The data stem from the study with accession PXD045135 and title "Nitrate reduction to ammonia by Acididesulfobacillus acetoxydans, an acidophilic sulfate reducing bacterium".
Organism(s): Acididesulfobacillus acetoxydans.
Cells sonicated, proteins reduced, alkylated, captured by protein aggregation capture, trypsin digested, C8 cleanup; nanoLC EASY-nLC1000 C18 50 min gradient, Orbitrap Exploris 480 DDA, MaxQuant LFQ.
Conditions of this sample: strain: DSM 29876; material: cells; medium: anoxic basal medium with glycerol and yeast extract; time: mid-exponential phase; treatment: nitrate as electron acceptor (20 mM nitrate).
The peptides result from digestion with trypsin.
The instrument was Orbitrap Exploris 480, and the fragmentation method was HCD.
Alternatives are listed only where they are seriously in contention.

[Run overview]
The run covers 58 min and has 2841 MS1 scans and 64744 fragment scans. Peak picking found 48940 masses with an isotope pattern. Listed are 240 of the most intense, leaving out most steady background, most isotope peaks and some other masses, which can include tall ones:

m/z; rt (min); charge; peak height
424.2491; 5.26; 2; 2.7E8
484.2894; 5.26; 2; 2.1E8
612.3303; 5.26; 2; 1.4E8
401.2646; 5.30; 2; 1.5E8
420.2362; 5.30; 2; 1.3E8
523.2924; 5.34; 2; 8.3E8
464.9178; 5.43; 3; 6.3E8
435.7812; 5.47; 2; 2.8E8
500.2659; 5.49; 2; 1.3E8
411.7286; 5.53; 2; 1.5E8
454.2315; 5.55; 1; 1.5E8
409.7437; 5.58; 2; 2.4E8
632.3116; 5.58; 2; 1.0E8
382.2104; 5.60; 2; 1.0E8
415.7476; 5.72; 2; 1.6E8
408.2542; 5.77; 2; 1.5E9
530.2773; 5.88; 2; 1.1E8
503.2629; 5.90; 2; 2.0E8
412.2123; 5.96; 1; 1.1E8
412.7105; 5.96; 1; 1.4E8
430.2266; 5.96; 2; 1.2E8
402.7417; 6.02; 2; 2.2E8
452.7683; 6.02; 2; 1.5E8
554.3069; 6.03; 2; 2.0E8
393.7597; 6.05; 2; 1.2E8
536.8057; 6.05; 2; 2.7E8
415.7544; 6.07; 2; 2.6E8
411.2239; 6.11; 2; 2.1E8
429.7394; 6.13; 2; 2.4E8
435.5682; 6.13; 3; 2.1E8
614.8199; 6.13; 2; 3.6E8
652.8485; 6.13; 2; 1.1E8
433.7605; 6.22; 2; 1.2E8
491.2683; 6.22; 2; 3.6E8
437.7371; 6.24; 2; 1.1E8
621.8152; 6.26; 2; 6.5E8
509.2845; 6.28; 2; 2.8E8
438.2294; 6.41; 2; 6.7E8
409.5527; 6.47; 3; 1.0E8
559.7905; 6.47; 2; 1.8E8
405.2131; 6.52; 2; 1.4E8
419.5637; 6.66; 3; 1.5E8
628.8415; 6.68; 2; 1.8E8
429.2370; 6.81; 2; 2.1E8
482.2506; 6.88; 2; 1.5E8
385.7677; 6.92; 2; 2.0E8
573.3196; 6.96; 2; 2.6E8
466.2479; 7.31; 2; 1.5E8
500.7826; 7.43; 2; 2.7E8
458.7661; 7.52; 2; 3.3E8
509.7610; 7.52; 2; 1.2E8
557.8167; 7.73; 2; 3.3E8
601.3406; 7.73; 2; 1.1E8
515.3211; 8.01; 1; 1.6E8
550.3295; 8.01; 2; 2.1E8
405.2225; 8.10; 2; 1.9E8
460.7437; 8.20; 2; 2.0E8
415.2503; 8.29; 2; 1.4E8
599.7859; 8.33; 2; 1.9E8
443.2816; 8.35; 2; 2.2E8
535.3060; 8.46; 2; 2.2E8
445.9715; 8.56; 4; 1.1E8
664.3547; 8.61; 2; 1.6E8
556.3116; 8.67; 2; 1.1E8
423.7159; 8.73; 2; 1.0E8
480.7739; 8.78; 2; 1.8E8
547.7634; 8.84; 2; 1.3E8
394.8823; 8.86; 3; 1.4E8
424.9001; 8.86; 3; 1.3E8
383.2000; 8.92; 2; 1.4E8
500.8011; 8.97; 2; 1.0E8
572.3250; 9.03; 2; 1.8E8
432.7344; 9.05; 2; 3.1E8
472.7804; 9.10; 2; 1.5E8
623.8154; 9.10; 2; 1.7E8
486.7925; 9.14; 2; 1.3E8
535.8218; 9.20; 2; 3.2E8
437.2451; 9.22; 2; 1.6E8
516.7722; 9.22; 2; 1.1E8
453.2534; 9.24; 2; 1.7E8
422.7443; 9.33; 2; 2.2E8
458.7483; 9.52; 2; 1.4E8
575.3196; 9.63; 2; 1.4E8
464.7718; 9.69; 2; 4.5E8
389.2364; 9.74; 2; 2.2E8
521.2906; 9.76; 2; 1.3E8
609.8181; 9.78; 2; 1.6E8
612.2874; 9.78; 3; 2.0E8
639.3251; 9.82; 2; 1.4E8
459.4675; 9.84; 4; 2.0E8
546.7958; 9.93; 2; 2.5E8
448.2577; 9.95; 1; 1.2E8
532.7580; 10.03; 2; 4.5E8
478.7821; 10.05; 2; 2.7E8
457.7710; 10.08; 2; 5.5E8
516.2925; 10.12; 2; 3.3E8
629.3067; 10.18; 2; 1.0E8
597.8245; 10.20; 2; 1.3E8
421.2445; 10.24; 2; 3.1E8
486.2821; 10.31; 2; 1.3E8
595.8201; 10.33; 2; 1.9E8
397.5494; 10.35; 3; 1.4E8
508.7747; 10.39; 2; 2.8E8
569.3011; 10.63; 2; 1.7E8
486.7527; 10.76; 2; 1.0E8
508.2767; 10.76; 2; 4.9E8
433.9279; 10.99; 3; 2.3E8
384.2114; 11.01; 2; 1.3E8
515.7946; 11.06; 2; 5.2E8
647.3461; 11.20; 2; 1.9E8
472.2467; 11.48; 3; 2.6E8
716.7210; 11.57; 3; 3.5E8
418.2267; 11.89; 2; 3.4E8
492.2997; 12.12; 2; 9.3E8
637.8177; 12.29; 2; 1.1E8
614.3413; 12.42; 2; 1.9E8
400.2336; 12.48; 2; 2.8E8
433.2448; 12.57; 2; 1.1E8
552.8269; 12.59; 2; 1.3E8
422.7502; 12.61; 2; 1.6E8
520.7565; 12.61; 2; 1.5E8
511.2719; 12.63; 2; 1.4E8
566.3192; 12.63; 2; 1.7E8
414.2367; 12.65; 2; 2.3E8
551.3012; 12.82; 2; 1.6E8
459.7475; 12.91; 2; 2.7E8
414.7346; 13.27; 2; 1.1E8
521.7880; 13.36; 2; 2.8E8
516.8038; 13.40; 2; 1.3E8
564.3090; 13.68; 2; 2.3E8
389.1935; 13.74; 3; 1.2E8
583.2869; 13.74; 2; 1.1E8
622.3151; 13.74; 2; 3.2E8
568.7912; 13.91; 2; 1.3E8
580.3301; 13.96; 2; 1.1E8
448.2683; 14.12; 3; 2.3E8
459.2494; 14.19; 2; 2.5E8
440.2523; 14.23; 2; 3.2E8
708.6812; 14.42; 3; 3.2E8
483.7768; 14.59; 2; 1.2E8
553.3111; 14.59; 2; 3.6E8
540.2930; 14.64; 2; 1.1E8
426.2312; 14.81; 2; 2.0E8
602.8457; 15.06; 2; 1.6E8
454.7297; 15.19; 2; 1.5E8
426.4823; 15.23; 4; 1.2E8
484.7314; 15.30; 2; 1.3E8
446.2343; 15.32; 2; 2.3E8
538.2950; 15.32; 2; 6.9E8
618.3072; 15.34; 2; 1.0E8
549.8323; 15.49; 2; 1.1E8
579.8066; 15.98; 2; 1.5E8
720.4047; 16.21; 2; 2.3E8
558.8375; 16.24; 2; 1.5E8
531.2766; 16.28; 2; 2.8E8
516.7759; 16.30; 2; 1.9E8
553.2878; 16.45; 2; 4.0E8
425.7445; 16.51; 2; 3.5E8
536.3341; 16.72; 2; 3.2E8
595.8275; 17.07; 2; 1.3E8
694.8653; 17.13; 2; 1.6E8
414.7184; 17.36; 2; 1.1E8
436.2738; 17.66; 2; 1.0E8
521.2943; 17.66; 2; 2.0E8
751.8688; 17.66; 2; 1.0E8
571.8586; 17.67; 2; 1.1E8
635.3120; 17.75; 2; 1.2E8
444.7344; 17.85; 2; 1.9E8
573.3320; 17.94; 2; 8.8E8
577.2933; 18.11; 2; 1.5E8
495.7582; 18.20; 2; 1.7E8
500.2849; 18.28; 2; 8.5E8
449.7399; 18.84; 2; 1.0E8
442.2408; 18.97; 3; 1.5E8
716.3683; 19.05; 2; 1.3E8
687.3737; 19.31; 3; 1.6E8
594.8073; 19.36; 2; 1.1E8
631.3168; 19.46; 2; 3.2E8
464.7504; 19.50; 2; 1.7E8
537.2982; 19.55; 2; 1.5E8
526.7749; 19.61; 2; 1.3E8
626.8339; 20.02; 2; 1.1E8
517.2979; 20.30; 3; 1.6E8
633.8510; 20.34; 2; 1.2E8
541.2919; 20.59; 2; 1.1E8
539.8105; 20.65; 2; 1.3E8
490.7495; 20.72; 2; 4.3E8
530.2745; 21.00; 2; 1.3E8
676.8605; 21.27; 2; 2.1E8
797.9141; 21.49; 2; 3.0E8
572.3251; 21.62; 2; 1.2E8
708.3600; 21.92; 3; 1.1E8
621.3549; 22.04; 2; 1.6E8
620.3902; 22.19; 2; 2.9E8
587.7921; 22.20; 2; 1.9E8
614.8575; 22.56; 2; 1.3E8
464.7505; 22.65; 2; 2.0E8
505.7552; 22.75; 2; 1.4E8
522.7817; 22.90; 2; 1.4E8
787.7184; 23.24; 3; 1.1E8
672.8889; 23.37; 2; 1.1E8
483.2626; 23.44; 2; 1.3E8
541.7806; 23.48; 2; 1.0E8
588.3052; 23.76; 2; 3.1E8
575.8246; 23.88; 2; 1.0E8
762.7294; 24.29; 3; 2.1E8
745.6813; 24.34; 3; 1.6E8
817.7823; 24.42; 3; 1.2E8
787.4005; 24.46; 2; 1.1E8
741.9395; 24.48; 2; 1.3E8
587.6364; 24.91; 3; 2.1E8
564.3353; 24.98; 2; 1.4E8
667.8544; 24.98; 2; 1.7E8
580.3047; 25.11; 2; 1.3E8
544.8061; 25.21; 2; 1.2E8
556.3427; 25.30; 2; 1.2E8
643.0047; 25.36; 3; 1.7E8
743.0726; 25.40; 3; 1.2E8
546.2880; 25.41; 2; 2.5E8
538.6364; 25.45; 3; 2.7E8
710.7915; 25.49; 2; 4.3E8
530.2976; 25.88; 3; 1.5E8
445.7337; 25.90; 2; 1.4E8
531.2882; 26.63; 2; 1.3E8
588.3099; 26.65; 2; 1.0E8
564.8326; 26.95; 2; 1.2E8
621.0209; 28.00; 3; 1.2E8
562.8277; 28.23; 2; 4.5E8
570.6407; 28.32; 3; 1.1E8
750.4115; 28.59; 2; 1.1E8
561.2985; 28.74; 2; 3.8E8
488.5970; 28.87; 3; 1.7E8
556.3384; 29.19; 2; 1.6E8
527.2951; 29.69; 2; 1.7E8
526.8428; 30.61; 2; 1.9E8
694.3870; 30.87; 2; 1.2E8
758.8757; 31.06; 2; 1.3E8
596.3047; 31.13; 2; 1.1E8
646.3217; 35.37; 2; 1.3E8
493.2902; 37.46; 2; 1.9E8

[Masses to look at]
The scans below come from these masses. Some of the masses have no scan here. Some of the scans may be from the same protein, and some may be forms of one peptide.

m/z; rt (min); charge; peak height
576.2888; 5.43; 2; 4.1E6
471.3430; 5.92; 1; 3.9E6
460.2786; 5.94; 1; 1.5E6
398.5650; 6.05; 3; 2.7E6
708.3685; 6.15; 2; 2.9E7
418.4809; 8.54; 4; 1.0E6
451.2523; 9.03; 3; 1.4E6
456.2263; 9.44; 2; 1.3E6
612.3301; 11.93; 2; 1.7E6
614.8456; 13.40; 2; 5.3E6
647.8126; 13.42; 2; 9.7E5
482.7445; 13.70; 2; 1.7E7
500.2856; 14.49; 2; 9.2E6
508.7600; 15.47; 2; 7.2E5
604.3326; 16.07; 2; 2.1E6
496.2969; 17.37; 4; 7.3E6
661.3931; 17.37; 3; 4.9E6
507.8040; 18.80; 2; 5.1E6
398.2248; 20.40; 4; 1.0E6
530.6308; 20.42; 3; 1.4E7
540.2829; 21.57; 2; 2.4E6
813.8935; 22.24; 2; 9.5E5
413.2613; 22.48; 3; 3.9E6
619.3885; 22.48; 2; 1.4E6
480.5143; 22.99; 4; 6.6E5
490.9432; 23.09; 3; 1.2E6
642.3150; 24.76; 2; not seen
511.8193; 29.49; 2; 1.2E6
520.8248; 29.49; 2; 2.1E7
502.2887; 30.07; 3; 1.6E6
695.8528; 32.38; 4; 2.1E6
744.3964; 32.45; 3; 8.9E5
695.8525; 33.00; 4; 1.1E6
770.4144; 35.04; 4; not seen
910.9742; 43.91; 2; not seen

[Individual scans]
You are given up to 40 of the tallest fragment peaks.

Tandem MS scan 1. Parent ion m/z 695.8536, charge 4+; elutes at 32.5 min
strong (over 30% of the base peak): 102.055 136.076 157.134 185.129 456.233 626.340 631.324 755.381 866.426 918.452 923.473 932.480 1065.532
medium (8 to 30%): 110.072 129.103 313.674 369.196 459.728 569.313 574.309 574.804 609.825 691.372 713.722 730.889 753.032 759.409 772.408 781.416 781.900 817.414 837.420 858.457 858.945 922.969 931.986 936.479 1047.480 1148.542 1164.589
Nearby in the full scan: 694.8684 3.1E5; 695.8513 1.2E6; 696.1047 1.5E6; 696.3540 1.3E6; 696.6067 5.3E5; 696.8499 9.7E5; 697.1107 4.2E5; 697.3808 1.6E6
What each peak is: 102.055 -> immonium E, 110.072 -> immonium H, 136.076 -> immonium Y, 157.134 -> a2, 185.129 -> b2, 313.674 -> y6++, 369.196 -> y3, 456.233 -> y4, 459.728 -> y8++, 569.313 -> y5, 574.309 -> b11++, 609.825 -> b12++, 626.340 -> y6, 730.889 -> b14++, 755.381 -> y7, 772.408 -> b15-H2O++, 781.416 -> b15++, 858.457 -> b17-H2O++, 858.945 -> b17-NH3++, 918.452 -> y8, 922.969 -> b18-H2O++, 923.473 -> b18-NH3++, 931.986 -> b18++, 932.480 -> b18++ M+1, 1047.480 -> y9, 1148.542 -> y10
Hits:
* ALLNLGHSFGHALETATEYEGISHGR [very high, 99%]
Source protein: 3-dehydroquinate synthase (aroB, A0A8S0W3E5)

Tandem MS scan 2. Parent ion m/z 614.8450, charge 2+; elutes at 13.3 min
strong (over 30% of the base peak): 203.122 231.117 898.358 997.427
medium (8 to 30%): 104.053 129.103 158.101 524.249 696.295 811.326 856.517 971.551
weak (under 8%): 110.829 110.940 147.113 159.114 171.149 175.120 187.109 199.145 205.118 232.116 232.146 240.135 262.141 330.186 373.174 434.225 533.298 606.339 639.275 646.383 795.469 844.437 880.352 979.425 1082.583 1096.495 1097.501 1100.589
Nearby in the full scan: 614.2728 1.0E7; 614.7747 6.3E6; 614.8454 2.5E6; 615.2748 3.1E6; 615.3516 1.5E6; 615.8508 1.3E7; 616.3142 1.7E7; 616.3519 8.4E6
What each peak is: 129.103 -> y1-H2O, 147.113 -> y1, 240.135 -> b2-H2O, 262.141 -> y2, 373.174 -> b3, 434.225 -> y4, 533.298 -> y5, 606.339 -> precursor-NH3++, 646.383 -> y6, 795.469 -> b7, 856.517 -> y8, 971.551 -> y9, 1082.583 -> b10, 1100.589 -> y10
Hits:
* KEDPLLVTADK [high, 90%]
Source protein: ATP-dependent Clp protease ATP-binding subunit ClpX (clpX, A0A8S0WKL2)
Probably co-isolated: MVVSDGDYEGR/2 at m/z 614.27, with 175.120 -> y1, 231.117 -> b2, 330.186 -> b3, 524.249 -> y4, 639.275 -> y5, 696.295 -> y6, 811.326 -> y7, 898.358 -> y8, 997.427 -> y9, 1096.495 -> y10

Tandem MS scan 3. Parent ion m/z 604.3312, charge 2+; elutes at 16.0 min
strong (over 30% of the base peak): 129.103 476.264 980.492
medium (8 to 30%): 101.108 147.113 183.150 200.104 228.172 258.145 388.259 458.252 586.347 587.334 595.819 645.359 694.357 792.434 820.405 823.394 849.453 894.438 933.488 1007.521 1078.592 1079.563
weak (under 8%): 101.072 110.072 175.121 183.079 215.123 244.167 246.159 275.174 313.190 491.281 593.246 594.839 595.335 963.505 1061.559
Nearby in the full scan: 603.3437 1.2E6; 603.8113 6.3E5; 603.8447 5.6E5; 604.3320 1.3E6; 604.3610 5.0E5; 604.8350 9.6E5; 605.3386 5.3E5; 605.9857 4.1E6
What each peak is: 101.072 -> immonium Q, 101.108 -> a1, 129.103 -> y1-H2O, 147.113 -> y1, 228.172 -> b2, 258.145 -> y2-NH3, 275.174 -> y2, 388.259 -> y3, 458.252 -> b9-H2O++, 595.335 -> precursor-H2O++, 595.819 -> precursor-NH3++, 645.359 -> y6, 792.434 -> y7, 820.405 -> b8, 849.453 -> y8, 933.488 -> b9, 980.492 -> y9, 1061.559 -> b10, 1079.563 -> y10
Hits:
* KVMGFGAEIQK [very high, 99%]
Source protein: ATP-dependent Clp protease ATP-binding subunit ClpX (clpX, A0A8S0WKL2)
Probably co-isolated: AQLAEAEGVYR/2 at m/z 603.81, with 175.121 -> y1, 200.104 -> b2, 313.190 -> b3, 694.357 -> y6, 823.394 -> y7, 894.438 -> y8, 1007.521 -> y9

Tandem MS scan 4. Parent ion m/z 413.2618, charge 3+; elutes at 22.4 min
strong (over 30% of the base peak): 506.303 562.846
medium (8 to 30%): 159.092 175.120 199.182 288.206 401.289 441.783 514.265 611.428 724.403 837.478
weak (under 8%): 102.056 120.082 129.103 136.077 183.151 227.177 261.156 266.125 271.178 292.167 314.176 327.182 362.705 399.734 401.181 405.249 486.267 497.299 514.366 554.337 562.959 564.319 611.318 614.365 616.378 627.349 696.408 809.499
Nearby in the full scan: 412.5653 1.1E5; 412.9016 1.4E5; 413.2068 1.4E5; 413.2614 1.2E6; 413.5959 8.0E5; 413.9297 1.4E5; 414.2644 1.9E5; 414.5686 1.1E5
What each peak is: 102.056 -> immonium E, 175.120 -> y1, 199.182 -> a2, 227.177 -> b2, 271.178 -> y2-NH3, 288.206 -> y2, 314.176 -> b5++, 362.705 -> b6++, 401.181 -> internal ERD, 401.289 -> y3, 441.783 -> y7++, 497.299 -> y8-H2O++, 506.303 -> y8++, 514.265 -> internal LERD, 554.337 -> y9-NH3++, 562.846 -> y9++, 611.428 -> y5, 627.349 -> b5, 696.408 -> a6, 724.403 -> b6, 837.478 -> b7
Hits:
* ILERDPLILR [very high, 99%]
Source protein: 3-dehydroquinate synthase (aroB, A0A8S0W3E5)

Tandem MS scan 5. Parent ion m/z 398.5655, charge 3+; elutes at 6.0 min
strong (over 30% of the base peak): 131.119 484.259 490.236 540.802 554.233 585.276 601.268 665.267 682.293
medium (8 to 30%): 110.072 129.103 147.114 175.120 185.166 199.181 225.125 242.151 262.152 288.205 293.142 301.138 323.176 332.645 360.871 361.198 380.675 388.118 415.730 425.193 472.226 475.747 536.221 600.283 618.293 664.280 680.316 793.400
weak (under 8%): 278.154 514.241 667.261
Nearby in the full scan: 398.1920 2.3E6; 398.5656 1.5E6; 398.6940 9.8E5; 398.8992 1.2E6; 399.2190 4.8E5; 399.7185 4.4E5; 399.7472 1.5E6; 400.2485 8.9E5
What each peak is: 110.072 -> immonium H, 175.120 -> y1, 199.181 -> a2, 288.205 -> y2, 323.176 -> y7+++, 360.871 -> y8+++, 415.730 -> y6++, 475.747 -> y7-NH3++, 484.259 -> y7++, 540.802 -> y8++
Hits:
* ILHREQEIR [very high, 99%]
Source protein: Arginine utilization regulatory protein RocR (DEACI_2444, A0A8S0Y381)

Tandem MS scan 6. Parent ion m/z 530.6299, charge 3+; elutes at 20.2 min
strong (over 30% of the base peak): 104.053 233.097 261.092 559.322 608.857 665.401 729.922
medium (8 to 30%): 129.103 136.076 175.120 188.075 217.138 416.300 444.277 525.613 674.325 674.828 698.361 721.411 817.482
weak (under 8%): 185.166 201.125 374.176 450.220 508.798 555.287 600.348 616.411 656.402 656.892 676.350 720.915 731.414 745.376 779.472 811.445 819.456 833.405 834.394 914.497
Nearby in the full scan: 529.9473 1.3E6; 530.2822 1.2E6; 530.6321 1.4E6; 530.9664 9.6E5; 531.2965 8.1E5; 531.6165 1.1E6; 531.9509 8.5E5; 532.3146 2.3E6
What each peak is: 104.053 -> immonium M, 175.120 -> y1, 201.125 -> internal VT, 233.097 -> a2, 261.092 -> b2, 374.176 -> b3, 416.300 -> y3, 444.277 -> y7++, 508.798 -> y8++, 559.322 -> y9++, 600.348 -> y10-NH3++, 608.857 -> y10++, 656.892 -> y11-NH3++, 665.401 -> y11++, 720.915 -> y12-H2O++, 721.411 -> y12-NH3++, 729.922 -> y12++
Hits:
* MELVTESRLDKLR [very high, 99%]
Source protein: Aminopeptidase YpdF (DEACI_2490, A0A8S0WGS5)

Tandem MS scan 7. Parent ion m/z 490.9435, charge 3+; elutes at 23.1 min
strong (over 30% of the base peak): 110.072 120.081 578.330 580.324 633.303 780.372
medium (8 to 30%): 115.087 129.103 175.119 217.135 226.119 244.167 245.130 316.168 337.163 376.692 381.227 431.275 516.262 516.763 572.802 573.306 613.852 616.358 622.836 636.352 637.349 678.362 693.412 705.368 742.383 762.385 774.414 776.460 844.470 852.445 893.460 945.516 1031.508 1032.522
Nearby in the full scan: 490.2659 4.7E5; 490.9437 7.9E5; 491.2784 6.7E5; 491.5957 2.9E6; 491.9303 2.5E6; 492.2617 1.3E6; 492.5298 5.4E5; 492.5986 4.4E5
What each peak is: 120.081 -> immonium F, 175.119 -> y1, 217.135 -> a2, 245.130 -> b2, 316.168 -> b3, 431.275 -> y4, 578.330 -> y11++, 613.852 -> y12++, 616.358 -> y6, 742.383 -> b7, 844.470 -> y8, 945.516 -> y9
Hits:
* PFAPLTDLGQGAKR [very high, 99%]
Source protein: Aminopeptidase YpdF (DEACI_2490, A0A8S0WGS5)

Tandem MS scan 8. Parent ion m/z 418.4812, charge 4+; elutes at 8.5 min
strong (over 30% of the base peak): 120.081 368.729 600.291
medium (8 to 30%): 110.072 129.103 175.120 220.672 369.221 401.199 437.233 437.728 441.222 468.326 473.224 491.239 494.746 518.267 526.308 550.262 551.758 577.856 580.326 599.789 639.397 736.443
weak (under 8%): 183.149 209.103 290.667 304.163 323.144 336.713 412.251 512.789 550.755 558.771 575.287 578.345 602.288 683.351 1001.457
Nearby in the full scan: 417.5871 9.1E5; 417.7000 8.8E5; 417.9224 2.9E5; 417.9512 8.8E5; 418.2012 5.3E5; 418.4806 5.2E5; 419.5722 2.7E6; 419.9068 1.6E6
What each peak is: 175.120 -> y1, 437.233 -> y7++, 468.326 -> b4, 494.746 -> y8++, 550.262 -> y9-NH3++, 558.771 -> y9++, 602.288 -> y10++
Hits:
* VRLVSQDEREQGVR [high, 90%]
Source protein: 3-dehydroquinate synthase (aroB, A0A8S0W3E5)

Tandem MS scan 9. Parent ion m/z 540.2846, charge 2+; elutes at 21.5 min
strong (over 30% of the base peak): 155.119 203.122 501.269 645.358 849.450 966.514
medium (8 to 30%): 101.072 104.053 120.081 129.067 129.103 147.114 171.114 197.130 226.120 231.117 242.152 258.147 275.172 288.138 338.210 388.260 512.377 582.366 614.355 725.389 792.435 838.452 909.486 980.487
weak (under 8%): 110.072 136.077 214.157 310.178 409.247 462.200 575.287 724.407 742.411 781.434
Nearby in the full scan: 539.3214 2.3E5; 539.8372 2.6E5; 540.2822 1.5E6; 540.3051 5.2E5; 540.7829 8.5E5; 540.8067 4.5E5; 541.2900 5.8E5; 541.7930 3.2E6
Compared with scan 3, this peptide measures about 128.09 Da lighter. Recurring here: scan 3's y1, y2, y3, y6, y7, y8 and y9.
What each peak is: 101.072 -> immonium Q, 104.053 -> immonium M, 120.081 -> immonium F, 129.067 -> internal GA, 129.103 -> y1-H2O, 147.114 -> y1, 203.122 -> a2, 231.117 -> b2, 258.147 -> y2-NH3, 275.172 -> y2, 288.138 -> b3, 388.260 -> y3, 645.358 -> y6, 792.435 -> y7, 849.450 -> y8, 980.487 -> y9
Hits:
* VMGFGAEIQK [very high, 99%]
Source protein: ATP-dependent Clp protease ATP-binding subunit ClpX (clpX, A0A8S0WKL2)
Probably co-isolated: IGAGGMAIVYK/2 at m/z 540.31, with 171.114 -> b2, 242.152 -> b3, 310.178 -> y2, 409.247 -> y3, 724.407 -> y6, 781.434 -> y7, 838.452 -> y8, 909.486 -> y9, 966.514 -> y10

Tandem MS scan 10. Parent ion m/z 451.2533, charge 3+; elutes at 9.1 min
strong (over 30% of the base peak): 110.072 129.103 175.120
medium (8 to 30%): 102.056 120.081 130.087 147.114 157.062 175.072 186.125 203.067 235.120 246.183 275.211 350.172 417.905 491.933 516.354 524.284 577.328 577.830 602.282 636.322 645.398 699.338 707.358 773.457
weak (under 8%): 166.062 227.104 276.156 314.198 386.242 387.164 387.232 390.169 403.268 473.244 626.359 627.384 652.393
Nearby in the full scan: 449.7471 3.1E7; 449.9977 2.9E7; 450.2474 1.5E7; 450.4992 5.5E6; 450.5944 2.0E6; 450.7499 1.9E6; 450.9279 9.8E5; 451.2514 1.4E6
What each peak is: 102.056 -> immonium E, 120.081 -> immonium F, 129.103 -> y1-H2O, 130.087 -> y1-NH3, 147.114 -> y1, 275.211 -> y2, 314.198 -> y5-H2O++, 386.242 -> y3-NH3, 387.232 -> y7++, 403.268 -> y3, 516.354 -> y4, 627.384 -> y5-H2O, 636.322 -> b6, 645.398 -> y5, 707.358 -> b7, 773.457 -> y7
Hits:
* KVM[Oxidation]GFGAEIQKK [very high, 99%]
Source protein: ATP-dependent Clp protease ATP-binding subunit ClpX (clpX, A0A8S0WKL2)

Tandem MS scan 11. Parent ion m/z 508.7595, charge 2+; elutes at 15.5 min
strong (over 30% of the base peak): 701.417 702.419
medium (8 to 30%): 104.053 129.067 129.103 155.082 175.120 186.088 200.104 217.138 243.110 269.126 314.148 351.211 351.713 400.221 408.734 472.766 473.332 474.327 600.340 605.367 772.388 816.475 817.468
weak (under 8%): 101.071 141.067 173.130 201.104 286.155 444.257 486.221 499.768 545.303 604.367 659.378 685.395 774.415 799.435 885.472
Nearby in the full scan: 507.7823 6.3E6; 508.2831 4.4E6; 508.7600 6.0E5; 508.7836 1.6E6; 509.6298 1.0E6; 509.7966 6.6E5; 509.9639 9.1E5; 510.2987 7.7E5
What each peak is: 104.053 -> immonium M, 129.103 -> y1-H2O, 217.138 -> a2, 600.340 -> y6, 772.388 -> y8, 885.472 -> y9
Hits:
* MLGDPAADVK [high, 90%]
Source protein: HEAT repeat protein (DEACI_1546, A0A8S0VX56)

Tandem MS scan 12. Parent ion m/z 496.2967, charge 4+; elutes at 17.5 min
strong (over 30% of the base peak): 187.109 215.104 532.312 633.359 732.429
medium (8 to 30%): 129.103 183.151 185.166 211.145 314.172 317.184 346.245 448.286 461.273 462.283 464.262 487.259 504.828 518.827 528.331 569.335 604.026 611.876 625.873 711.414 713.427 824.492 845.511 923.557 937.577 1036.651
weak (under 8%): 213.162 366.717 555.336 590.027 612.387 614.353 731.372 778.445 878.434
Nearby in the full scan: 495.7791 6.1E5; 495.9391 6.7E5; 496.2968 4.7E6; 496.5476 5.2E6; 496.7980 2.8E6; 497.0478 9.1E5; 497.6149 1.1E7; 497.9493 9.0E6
What each peak is: 129.103 -> y1-H2O, 183.151 -> internal PL-CO, 185.166 -> internal VL-CO, 187.109 -> a2, 211.145 -> internal PL, 213.162 -> internal VL, 215.104 -> b2, 314.172 -> b3, 317.184 -> y6++, 346.245 -> y3, 366.717 -> y7++, 461.273 -> y4, 464.262 -> b8++, 528.331 -> y10++, 532.312 -> y5, 569.335 -> b10++, 590.027 -> y16+++, 625.873 -> b11++, 633.359 -> y6, 732.429 -> y7, 845.511 -> y8
Hits:
* DVVLKKEDPLLVTADKAK [very high, 99%]
Source protein: ATP-dependent Clp protease ATP-binding subunit ClpX (clpX, A0A8S0WKL2)

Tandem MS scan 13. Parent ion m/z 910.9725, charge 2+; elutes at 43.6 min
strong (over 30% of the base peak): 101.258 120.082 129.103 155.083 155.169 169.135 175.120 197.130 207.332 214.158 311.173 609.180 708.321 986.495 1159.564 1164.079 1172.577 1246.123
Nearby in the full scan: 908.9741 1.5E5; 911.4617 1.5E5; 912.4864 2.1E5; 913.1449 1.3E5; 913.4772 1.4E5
What each peak is: no ion series assigned
Hits: no reliable match

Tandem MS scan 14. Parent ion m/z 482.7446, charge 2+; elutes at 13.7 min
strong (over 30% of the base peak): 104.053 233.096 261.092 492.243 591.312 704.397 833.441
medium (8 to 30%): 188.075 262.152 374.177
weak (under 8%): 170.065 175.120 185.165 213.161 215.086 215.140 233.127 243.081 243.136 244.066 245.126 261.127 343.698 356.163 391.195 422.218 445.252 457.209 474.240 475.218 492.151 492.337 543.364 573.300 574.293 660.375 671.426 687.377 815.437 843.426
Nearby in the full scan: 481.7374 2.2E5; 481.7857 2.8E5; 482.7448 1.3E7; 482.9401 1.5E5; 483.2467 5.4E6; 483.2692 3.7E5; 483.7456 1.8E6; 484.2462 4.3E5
Against scan 6, this peptide measures about 625.39 Da lighter. The peaks in common include scan 6's b2, b3 and y1.
What each peak is: 104.053 -> immonium M, 175.120 -> y1, 185.165 -> internal LV-CO, 213.161 -> internal LV, 215.140 -> internal EL-CO, 233.096 -> a2, 243.081 -> b2-H2O, 243.136 -> internal EL, 245.126 -> y2-NH3, 261.092 -> b2, 262.152 -> y2, 343.698 -> y6-H2O++, 356.163 -> b3-H2O, 374.177 -> b3, 391.195 -> y3, 475.218 -> y4-NH3, 492.243 -> y4, 573.300 -> y5-H2O, 574.293 -> b5, 591.312 -> y5, 687.377 -> y6-NH3, 704.397 -> y6, 815.437 -> y7-H2O, 833.441 -> y7
Hits:
* MELVTESR [very high, 99%]
Source protein: Aminopeptidase YpdF (DEACI_2490, A0A8S0WGS5)

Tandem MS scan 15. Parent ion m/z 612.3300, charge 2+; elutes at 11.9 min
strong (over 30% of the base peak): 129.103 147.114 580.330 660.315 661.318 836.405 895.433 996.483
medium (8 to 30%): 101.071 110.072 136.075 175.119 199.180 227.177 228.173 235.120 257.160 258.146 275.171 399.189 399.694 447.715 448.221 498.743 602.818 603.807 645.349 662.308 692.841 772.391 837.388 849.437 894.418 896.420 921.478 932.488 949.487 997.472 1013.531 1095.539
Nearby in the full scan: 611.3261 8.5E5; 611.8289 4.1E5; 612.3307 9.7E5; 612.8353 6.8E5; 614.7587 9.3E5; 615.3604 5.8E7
Relative to scan 3, this peptide measures about 16.00 Da heavier. Shared peaks include that scan's b2, y1, y2, y6 and y8. Moved by the same mass: scan 3's b8 to 836.405, b9 to 949.487, y9 to 996.483, y10 to 1095.539.
What each peak is: 101.071 -> immonium Q, 129.103 -> y1-H2O, 147.114 -> y1, 228.173 -> b2, 257.160 -> y2-H2O, 258.146 -> y2-NH3, 275.171 -> y2, 498.743 -> y9++, 580.330 -> precursor-CH4SO++, 603.807 -> precursor-NH3++, 645.349 -> y6, 836.405 -> b8, 849.437 -> y8, 932.488 -> y9-CH4SO, 949.487 -> b9, 996.483 -> y9, 1095.539 -> y10
Hits:
* KVM[Oxidation]GFGAEIQK [very high, 99%]
Source protein: ATP-dependent Clp protease ATP-binding subunit ClpX (clpX, A0A8S0WKL2)

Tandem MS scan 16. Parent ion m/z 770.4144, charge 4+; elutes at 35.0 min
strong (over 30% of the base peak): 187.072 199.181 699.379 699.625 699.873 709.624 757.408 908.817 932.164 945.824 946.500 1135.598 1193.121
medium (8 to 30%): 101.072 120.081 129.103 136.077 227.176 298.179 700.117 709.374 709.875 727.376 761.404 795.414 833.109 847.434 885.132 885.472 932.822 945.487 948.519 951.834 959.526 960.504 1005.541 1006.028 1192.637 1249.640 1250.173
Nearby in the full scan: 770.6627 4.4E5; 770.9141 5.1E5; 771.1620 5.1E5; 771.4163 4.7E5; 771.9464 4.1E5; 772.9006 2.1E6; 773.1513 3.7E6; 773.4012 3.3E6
What each peak is: 101.072 -> immonium Q, 136.077 -> immonium Y, 199.181 -> a2, 227.176 -> b2, 885.132 -> y23+++, 885.472 -> y23+++ M+1, 908.817 -> y24+++, 959.526 -> y8
Hits:
* LIQAADYDVEKAEKGIVYIDEIDKIAR [very low, 30%]
* none of these [moderate, 70%]
Source protein: ATP-dependent Clp protease ATP-binding subunit ClpX (clpX, A0A8S0WKL2), if the peptide is right

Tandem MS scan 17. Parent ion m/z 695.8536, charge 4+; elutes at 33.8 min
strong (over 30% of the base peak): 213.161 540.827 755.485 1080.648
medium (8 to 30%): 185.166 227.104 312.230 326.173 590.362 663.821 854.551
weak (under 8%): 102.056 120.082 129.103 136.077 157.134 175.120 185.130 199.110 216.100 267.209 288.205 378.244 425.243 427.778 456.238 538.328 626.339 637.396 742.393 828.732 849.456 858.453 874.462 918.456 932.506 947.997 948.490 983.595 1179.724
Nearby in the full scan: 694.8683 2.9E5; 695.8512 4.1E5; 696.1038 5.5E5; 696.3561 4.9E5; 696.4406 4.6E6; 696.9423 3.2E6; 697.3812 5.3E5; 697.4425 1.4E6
The same precursor as scan 1. The peaks in common include that scan's b2, y4, y6 and y8.
What each peak is: 102.056 -> immonium E, 120.082 -> immonium F, 136.077 -> immonium Y, 157.134 -> a2, 175.120 -> y1, 185.130 -> b2, 456.238 -> y4, 626.339 -> y6, 858.453 -> b17-H2O++, 918.456 -> y8
Hits:
* ALLNLGHSFGHALETATEYEGISHGR [low, 60%]
* none of these [low, 40%]
Source protein: 3-dehydroquinate synthase (aroB, A0A8S0W3E5), if the peptide is right
Probably co-isolated: VLVPEVPGLIVTR/2 at m/z 696.44, with 213.161 -> b2, 312.230 -> b3, 538.328 -> b5, 637.396 -> b6, 755.485 -> y7, 854.551 -> y8, 983.595 -> y9, 1080.648 -> y10, 1179.724 -> y11

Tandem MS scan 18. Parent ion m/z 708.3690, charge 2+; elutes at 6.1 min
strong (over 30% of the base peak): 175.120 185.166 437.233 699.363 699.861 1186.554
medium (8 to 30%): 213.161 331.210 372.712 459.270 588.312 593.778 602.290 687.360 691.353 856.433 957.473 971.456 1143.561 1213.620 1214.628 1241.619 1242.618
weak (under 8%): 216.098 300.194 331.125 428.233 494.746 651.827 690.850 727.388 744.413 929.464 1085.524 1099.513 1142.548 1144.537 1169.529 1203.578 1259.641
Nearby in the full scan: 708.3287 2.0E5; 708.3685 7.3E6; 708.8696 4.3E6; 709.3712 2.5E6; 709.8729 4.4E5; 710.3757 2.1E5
Compared with scan 8, the neutral mass is about 255.17 Da lighter. Recurring here: scan 8's y1, y7++, y8++ and y10++. Shifted by that mass: that scan's b4 to 213.161 (b2 here).
What each peak is: 175.120 -> y1, 185.166 -> a2, 213.161 -> b2, 216.098 -> internal SQ, 300.194 -> b3, 331.125 -> internal SQD, 331.210 -> y3, 372.712 -> y6++, 437.233 -> y7++, 459.270 -> y4, 494.746 -> y8++, 588.312 -> y5, 593.778 -> y10-NH3++, 602.290 -> y10++, 651.827 -> y11++, 699.363 -> precursor-H2O++, 699.861 -> precursor-NH3++, 727.388 -> y6-NH3, 744.413 -> y6, 856.433 -> y7-NH3, 957.473 -> b8, 971.456 -> y8-NH3, 1085.524 -> b9, 1099.513 -> y9-NH3, 1142.548 -> b10, 1186.554 -> y10-NH3, 1203.578 -> y10, 1213.620 -> a11, 1214.628 -> a11 M+1, 1241.619 -> b11, 1242.618 -> b11 M+1
Hits:
* LVSQDEREQGVR [very high, 99%]
Source protein: 3-dehydroquinate synthase (aroB, A0A8S0W3E5)

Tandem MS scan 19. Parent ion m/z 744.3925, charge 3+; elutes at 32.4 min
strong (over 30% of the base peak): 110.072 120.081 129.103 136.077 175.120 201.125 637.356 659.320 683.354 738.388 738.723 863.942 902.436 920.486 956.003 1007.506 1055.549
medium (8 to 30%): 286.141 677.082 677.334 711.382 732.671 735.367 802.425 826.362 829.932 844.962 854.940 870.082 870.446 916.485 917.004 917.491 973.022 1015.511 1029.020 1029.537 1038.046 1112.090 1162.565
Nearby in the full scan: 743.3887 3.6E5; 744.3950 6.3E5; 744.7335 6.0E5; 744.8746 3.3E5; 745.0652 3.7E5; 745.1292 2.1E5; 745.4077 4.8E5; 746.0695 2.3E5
What each peak is: 120.081 -> immonium F, 175.120 -> y1, 637.356 -> y11++, 659.320 -> b5, 738.388 -> precursor-H2O+++, 738.723 -> precursor-NH3+++, 802.425 -> b14++, 1029.020 -> b18++, 1029.537 -> y18-NH3++, 1038.046 -> y18++, 1162.565 -> b10
Hits:
* RMEIEGLEGFVSVRPENLR [high, 90%]
Source protein: Aminopeptidase YpdF (DEACI_2490, A0A8S0WGS5)

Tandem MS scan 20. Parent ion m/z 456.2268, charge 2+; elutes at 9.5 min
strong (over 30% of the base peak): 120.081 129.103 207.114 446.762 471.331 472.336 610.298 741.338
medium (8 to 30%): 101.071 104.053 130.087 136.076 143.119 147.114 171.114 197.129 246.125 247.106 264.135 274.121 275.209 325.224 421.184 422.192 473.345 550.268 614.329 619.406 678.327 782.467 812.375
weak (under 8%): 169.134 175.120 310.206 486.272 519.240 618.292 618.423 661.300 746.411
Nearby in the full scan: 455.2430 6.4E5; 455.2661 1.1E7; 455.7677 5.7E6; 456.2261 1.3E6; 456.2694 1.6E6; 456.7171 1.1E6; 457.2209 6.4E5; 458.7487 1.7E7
What each peak is: 104.053 -> immonium M, 136.076 -> immonium Y, 143.119 -> a2, 171.114 -> b2, 175.120 -> y1, 610.298 -> y5, 741.338 -> y6, 812.375 -> y7
Hits:
* VAMGYTNR [very high, 99%]
Source protein: Stage 0 sporulation protein A homolog (DEACI_0567, A0A8S0XBP4)

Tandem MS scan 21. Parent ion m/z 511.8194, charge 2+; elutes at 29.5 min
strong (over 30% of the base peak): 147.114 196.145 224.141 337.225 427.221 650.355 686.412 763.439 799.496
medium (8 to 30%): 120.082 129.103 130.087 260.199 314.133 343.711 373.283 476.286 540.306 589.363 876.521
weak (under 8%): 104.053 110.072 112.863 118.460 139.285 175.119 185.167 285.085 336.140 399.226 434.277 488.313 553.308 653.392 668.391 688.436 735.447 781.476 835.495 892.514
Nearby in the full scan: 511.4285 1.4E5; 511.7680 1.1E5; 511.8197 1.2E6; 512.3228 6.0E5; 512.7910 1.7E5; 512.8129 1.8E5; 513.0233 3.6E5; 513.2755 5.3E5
What each peak is: no ion series assigned
Hits: none found

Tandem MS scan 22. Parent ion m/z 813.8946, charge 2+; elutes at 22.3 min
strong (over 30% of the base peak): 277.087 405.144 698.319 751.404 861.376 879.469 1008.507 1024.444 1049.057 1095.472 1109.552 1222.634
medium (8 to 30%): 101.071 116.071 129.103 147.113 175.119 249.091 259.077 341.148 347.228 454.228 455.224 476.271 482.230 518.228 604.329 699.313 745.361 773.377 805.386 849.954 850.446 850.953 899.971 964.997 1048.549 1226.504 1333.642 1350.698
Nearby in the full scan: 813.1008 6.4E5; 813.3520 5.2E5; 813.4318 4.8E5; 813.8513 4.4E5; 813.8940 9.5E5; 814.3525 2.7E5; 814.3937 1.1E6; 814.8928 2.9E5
What each peak is: 101.071 -> immonium Q, 129.103 -> y1-H2O, 147.113 -> y1, 249.091 -> a2, 259.077 -> b2-H2O, 277.087 -> b2, 341.148 -> b3-CH4SO, 347.228 -> y3, 405.144 -> b3, 454.228 -> b4-CH4SO, 476.271 -> y4, 518.228 -> b4, 604.329 -> y5, 751.404 -> y6, 805.386 -> precursor-NH3++, 879.469 -> y7, 1008.507 -> y8, 1109.552 -> y9, 1222.634 -> y10, 1333.642 -> y11-NH3, 1350.698 -> y11
Hits:
* M[Oxidation]EQLTEQFQETVK [very high, 99%]
Source protein: NTP pyrophosphohydrolase MazG, putative catalytic core (DEACI_0694, A0A8S0Y1X0)

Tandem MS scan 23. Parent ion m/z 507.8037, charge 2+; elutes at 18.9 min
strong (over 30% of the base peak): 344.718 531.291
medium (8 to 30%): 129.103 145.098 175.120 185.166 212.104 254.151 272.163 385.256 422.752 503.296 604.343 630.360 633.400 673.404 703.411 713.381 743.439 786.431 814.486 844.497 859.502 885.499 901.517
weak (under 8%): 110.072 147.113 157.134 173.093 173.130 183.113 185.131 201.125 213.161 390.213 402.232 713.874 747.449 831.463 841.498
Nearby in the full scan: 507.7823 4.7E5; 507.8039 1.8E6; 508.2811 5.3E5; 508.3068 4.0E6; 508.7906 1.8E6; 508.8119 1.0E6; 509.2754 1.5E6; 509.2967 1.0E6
What each peak is: 173.130 -> a2, 175.120 -> y1, 183.113 -> b2-H2O, 201.125 -> b2, 254.151 -> b3-H2O, 272.163 -> b3, 531.291 -> y5, 630.360 -> y6, 743.439 -> y7, 814.486 -> y8, 901.517 -> y9
Hits:
* LSALVGEAVR [very high, 99%]
Source protein: 3-dehydroquinate synthase (aroB, A0A8S0W3E5)

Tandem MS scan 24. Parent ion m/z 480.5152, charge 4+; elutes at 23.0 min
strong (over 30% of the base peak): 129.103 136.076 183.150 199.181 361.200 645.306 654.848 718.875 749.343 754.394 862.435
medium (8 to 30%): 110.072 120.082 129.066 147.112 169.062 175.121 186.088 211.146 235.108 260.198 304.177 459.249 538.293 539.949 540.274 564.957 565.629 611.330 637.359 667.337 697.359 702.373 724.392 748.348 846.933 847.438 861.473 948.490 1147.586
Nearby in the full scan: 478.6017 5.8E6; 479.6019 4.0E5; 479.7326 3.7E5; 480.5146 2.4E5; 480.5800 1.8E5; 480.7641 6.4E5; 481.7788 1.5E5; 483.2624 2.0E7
What each peak is: 110.072 -> immonium H, 175.121 -> y1, 199.181 -> a2, 361.200 -> y2, 564.957 -> y14+++, 611.330 -> y9++, 654.848 -> y10++, 718.875 -> y11++, 754.394 -> y12++, 846.933 -> y14++, 847.438 -> y14++ M+1
Hits:
* IIGQAQSHLLRPEDWR [high, 90%]
Source protein: Elongator protein 3/MiaB/NifB (DEACI_1031, A0A8S0W266)

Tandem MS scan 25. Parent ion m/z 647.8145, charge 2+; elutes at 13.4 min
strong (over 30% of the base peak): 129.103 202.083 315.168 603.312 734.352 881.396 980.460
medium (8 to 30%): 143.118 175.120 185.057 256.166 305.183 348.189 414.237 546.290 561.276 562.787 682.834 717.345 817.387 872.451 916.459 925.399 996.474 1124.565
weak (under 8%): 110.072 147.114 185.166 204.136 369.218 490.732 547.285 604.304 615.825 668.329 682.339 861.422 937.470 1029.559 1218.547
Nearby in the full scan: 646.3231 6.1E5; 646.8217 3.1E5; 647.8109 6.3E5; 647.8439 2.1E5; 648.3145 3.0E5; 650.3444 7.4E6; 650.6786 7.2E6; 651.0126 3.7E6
What each peak is: 129.103 -> y1-H2O, 147.114 -> y1, 185.057 -> b2-NH3, 202.083 -> b2, 204.136 -> y2, 315.168 -> b3, 348.189 -> y4, 414.237 -> b4, 490.732 -> y10++, 546.290 -> y6, 547.285 -> y11++, 561.276 -> b5, 603.312 -> y7, 604.304 -> y12++, 734.352 -> y8, 817.387 -> y9-CH4SO, 881.396 -> y9, 916.459 -> y10-CH4SO, 980.460 -> y10
Hits:
* SNIVM[Oxidation]MGPTGSGK [very high, 99%]
Source protein: ATP-dependent Clp protease ATP-binding subunit ClpX (clpX, A0A8S0WKL2)

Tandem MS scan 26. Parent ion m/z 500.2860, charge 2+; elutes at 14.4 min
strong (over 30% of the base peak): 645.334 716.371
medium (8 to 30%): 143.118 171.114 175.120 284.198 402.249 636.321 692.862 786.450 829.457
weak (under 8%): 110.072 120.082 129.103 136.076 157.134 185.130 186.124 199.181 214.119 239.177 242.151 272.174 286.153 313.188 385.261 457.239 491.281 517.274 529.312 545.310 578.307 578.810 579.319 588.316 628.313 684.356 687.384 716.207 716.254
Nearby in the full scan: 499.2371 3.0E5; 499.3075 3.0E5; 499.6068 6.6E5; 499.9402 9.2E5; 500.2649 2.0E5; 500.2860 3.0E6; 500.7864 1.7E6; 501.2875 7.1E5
What each peak is: 143.118 -> a2, 157.134 -> internal IA-CO, 171.114 -> b2, 175.120 -> y1, 185.130 -> internal IA, 242.151 -> internal IAG, 284.198 -> b3, 286.153 -> y2-NH3, 313.188 -> internal IAGA, 402.249 -> y3, 491.281 -> precursor-H2O++, 517.274 -> y4, 588.316 -> y5, 628.313 -> y6-NH3, 645.334 -> y6, 716.371 -> y7, 829.457 -> y8
Hits:
* GLIAGADVQR [very high, 99%]
Source protein: 3-dehydroquinate synthase (aroB, A0A8S0W3E5)

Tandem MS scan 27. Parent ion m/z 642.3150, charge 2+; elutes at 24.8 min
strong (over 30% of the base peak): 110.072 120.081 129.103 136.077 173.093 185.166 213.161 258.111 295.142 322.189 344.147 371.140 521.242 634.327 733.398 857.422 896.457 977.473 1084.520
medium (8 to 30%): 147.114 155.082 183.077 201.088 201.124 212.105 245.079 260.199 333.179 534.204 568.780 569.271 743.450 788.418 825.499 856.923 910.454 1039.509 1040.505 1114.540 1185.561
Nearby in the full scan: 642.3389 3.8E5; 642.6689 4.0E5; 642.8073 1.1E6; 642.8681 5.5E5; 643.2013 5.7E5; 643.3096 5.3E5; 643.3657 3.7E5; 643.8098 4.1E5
What each peak is: 120.081 -> immonium F, 129.103 -> y1-H2O, 136.077 -> immonium Y, 147.114 -> y1, 260.199 -> y2, 568.780 -> y10++, 910.454 -> y8, 1039.509 -> y9, 1040.505 -> y9 M+1
Hits:
* FPEDASVYDLK [high, 90%]
Source protein: NTP pyrophosphohydrolase MazG, putative catalytic core (DEACI_0694, A0A8S0Y1X0)

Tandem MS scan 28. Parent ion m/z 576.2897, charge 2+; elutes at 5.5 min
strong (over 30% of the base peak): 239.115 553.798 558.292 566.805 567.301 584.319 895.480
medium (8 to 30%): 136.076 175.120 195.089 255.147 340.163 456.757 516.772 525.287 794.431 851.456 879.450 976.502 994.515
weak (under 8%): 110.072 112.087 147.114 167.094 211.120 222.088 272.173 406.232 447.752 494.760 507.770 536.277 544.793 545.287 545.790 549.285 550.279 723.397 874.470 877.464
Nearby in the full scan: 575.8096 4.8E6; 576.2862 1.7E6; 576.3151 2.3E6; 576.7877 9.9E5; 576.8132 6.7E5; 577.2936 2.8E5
What each peak is: 136.076 -> immonium Y, 147.114 -> y1, 494.760 -> y8++, 874.470 -> y7
Hits:
* YNDEKNQLK [high, 90%]
Source protein: ATP-dependent Clp protease ATP-binding subunit ClpX (clpX, A0A8S0WKL2)

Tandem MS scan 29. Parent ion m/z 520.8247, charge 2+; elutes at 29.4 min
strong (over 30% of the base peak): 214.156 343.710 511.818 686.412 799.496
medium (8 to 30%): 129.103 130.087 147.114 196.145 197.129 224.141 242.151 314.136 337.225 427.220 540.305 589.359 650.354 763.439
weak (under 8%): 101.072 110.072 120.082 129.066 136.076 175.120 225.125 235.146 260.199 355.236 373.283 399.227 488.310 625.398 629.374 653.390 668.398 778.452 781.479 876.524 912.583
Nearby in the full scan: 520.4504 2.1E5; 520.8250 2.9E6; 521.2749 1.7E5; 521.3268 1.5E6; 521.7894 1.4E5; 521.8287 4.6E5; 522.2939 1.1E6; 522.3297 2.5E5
What each peak is: 101.072 -> a1, 129.103 -> y1-H2O, 130.087 -> y1-NH3, 147.114 -> y1, 214.156 -> a2, 224.141 -> b2-H2O, 225.125 -> b2-NH3, 242.151 -> b2, 260.199 -> y2, 314.136 -> internal PTD, 337.225 -> b3-H2O, 343.710 -> y6++, 355.236 -> b3, 373.283 -> y3, 427.220 -> internal LPTD, 488.310 -> y4, 511.818 -> precursor-H2O++, 540.305 -> internal PTDLL, 589.359 -> y5, 650.354 -> b6-H2O, 668.398 -> y6-H2O, 686.412 -> y6, 763.439 -> b7-H2O, 781.479 -> y7-H2O, 799.496 -> y7, 876.524 -> b8-H2O, 912.583 -> y8
Hits:
* QILPTDLLK [very high, 99%]
Source protein: ATP-dependent Clp protease ATP-binding subunit ClpX (clpX, A0A8S0WKL2)

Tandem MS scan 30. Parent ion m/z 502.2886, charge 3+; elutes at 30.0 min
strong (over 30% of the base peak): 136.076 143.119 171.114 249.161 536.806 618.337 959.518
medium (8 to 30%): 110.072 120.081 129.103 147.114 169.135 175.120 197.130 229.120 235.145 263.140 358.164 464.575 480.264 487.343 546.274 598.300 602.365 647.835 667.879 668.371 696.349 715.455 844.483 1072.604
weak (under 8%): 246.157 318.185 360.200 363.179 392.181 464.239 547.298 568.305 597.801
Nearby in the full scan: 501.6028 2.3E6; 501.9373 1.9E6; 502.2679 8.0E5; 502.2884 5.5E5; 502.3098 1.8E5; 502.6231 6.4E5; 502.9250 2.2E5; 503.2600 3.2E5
What each peak is: 136.076 -> immonium Y, 143.119 -> a2, 171.114 -> b2, 175.120 -> y1, 229.120 -> internal ID, 235.145 -> internal VY-CO, 246.157 -> y2, 263.140 -> internal VY, 358.164 -> internal IDE, 392.181 -> internal YID, 480.264 -> y8++, 487.343 -> y4, 536.806 -> y9++, 602.365 -> y5, 618.337 -> y10++, 667.879 -> y11++, 715.455 -> y6, 844.483 -> y7, 959.518 -> y8, 1072.604 -> y9
Hits:
* GIVYIDEIDKIAR [very high, 99%]
Source protein: ATP-dependent Clp protease ATP-binding subunit ClpX (clpX, A0A8S0WKL2)

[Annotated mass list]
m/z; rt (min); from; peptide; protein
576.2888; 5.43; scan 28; YNDEKNQLK; clpX
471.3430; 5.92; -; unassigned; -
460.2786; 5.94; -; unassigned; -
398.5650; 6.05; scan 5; ILHREQEIR; Arginine utilization regulatory protein RocR (A0A8S0Y381)
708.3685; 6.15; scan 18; LVSQDEREQGVR; aroB
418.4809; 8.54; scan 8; VRLVSQDEREQGVR; aroB
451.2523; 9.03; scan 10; KVM[Oxidation]GFGAEIQKK; clpX
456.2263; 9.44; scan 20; VAMGYTNR; Stage 0 sporulation protein A homolog (A0A8S0XBP4)
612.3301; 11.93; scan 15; KVM[Oxidation]GFGAEIQK; clpX
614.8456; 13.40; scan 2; KEDPLLVTADK; clpX
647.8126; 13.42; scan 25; SNIVM[Oxidation]MGPTGSGK; clpX
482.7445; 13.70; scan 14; MELVTESR; Aminopeptidase YpdF (A0A8S0WGS5)
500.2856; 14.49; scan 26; GLIAGADVQR; aroB
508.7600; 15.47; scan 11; MLGDPAADVK; HEAT repeat protein (A0A8S0VX56)
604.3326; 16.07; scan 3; KVMGFGAEIQK; clpX
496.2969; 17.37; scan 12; DVVLKKEDPLLVTADKAK; clpX
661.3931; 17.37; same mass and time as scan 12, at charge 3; DVVLKKEDPLLVTADKAK; clpX
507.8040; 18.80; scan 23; LSALVGEAVR; aroB
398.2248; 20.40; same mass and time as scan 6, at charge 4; MELVTESRLDKLR; Aminopeptidase YpdF (A0A8S0WGS5)
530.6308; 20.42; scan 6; MELVTESRLDKLR; Aminopeptidase YpdF (A0A8S0WGS5)
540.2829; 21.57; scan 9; VMGFGAEIQK; clpX
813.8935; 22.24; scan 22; M[Oxidation]EQLTEQFQETVK; NTP pyrophosphohydrolase MazG, putative catalytic core (A0A8S0Y1X0)
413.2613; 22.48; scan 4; ILERDPLILR; aroB
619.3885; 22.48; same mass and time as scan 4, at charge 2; ILERDPLILR; aroB
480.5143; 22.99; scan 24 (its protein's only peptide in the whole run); IIGQAQSHLLRPEDWR; Elongator protein 3/MiaB/NifB (A0A8S0W266) (rests on one peptide)
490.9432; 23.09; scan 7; PFAPLTDLGQGAKR; Aminopeptidase YpdF (A0A8S0WGS5)
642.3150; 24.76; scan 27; FPEDASVYDLK; NTP pyrophosphohydrolase MazG, putative catalytic core (A0A8S0Y1X0)
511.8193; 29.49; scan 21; unassigned; -
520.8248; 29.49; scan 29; QILPTDLLK; clpX
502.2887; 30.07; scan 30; GIVYIDEIDKIAR; clpX
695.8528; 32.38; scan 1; ALLNLGHSFGHALETATEYEGISHGR; aroB
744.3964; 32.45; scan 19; RMEIEGLEGFVSVRPENLR; Aminopeptidase YpdF (A0A8S0WGS5)
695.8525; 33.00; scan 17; ALLNLGHSFGHALETATEYEGISHGR (uncertain); aroB, if the peptide is right
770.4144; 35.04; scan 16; LIQAADYDVEKAEKGIVYIDEIDKIAR (only a guess); clpX, if the peptide is right
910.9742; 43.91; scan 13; unassigned; -

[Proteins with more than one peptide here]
- Scans 1, 4, 8, 18, 23 and 26: 6 peptides of 3-dehydroquinate synthase (aroB, A0A8S0W3E5). These scans cover residues 84-93, 210-219, 230-269 and 286-295 of its 369 residues. Scan 17 may belong here too.
- Scans 2, 3, 9, 10, 12, 15, 25, 28, 29 and 30: 9 peptides of ATP-dependent Clp protease ATP-binding subunit ClpX (clpX, A0A8S0WKL2). These scans cover residues 4-12, 110-122, 176-188, 262-273, 284-292 and 396-413 of its 421 residues. Scan 16 may belong here too.
- Scans 6, 7, 14 and 19: 4 peptides of Aminopeptidase YpdF (DEACI_2490, A0A8S0WGS5). These scans cover residues 1-13, 15-33 and 80-93 of its 358 residues.
- Scans 22 and 27: 2 peptides of NTP pyrophosphohydrolase MazG, putative catalytic core (DEACI_0694, A0A8S0Y1X0). These scans cover residues 1-13 and 59-69 of its 130 residues.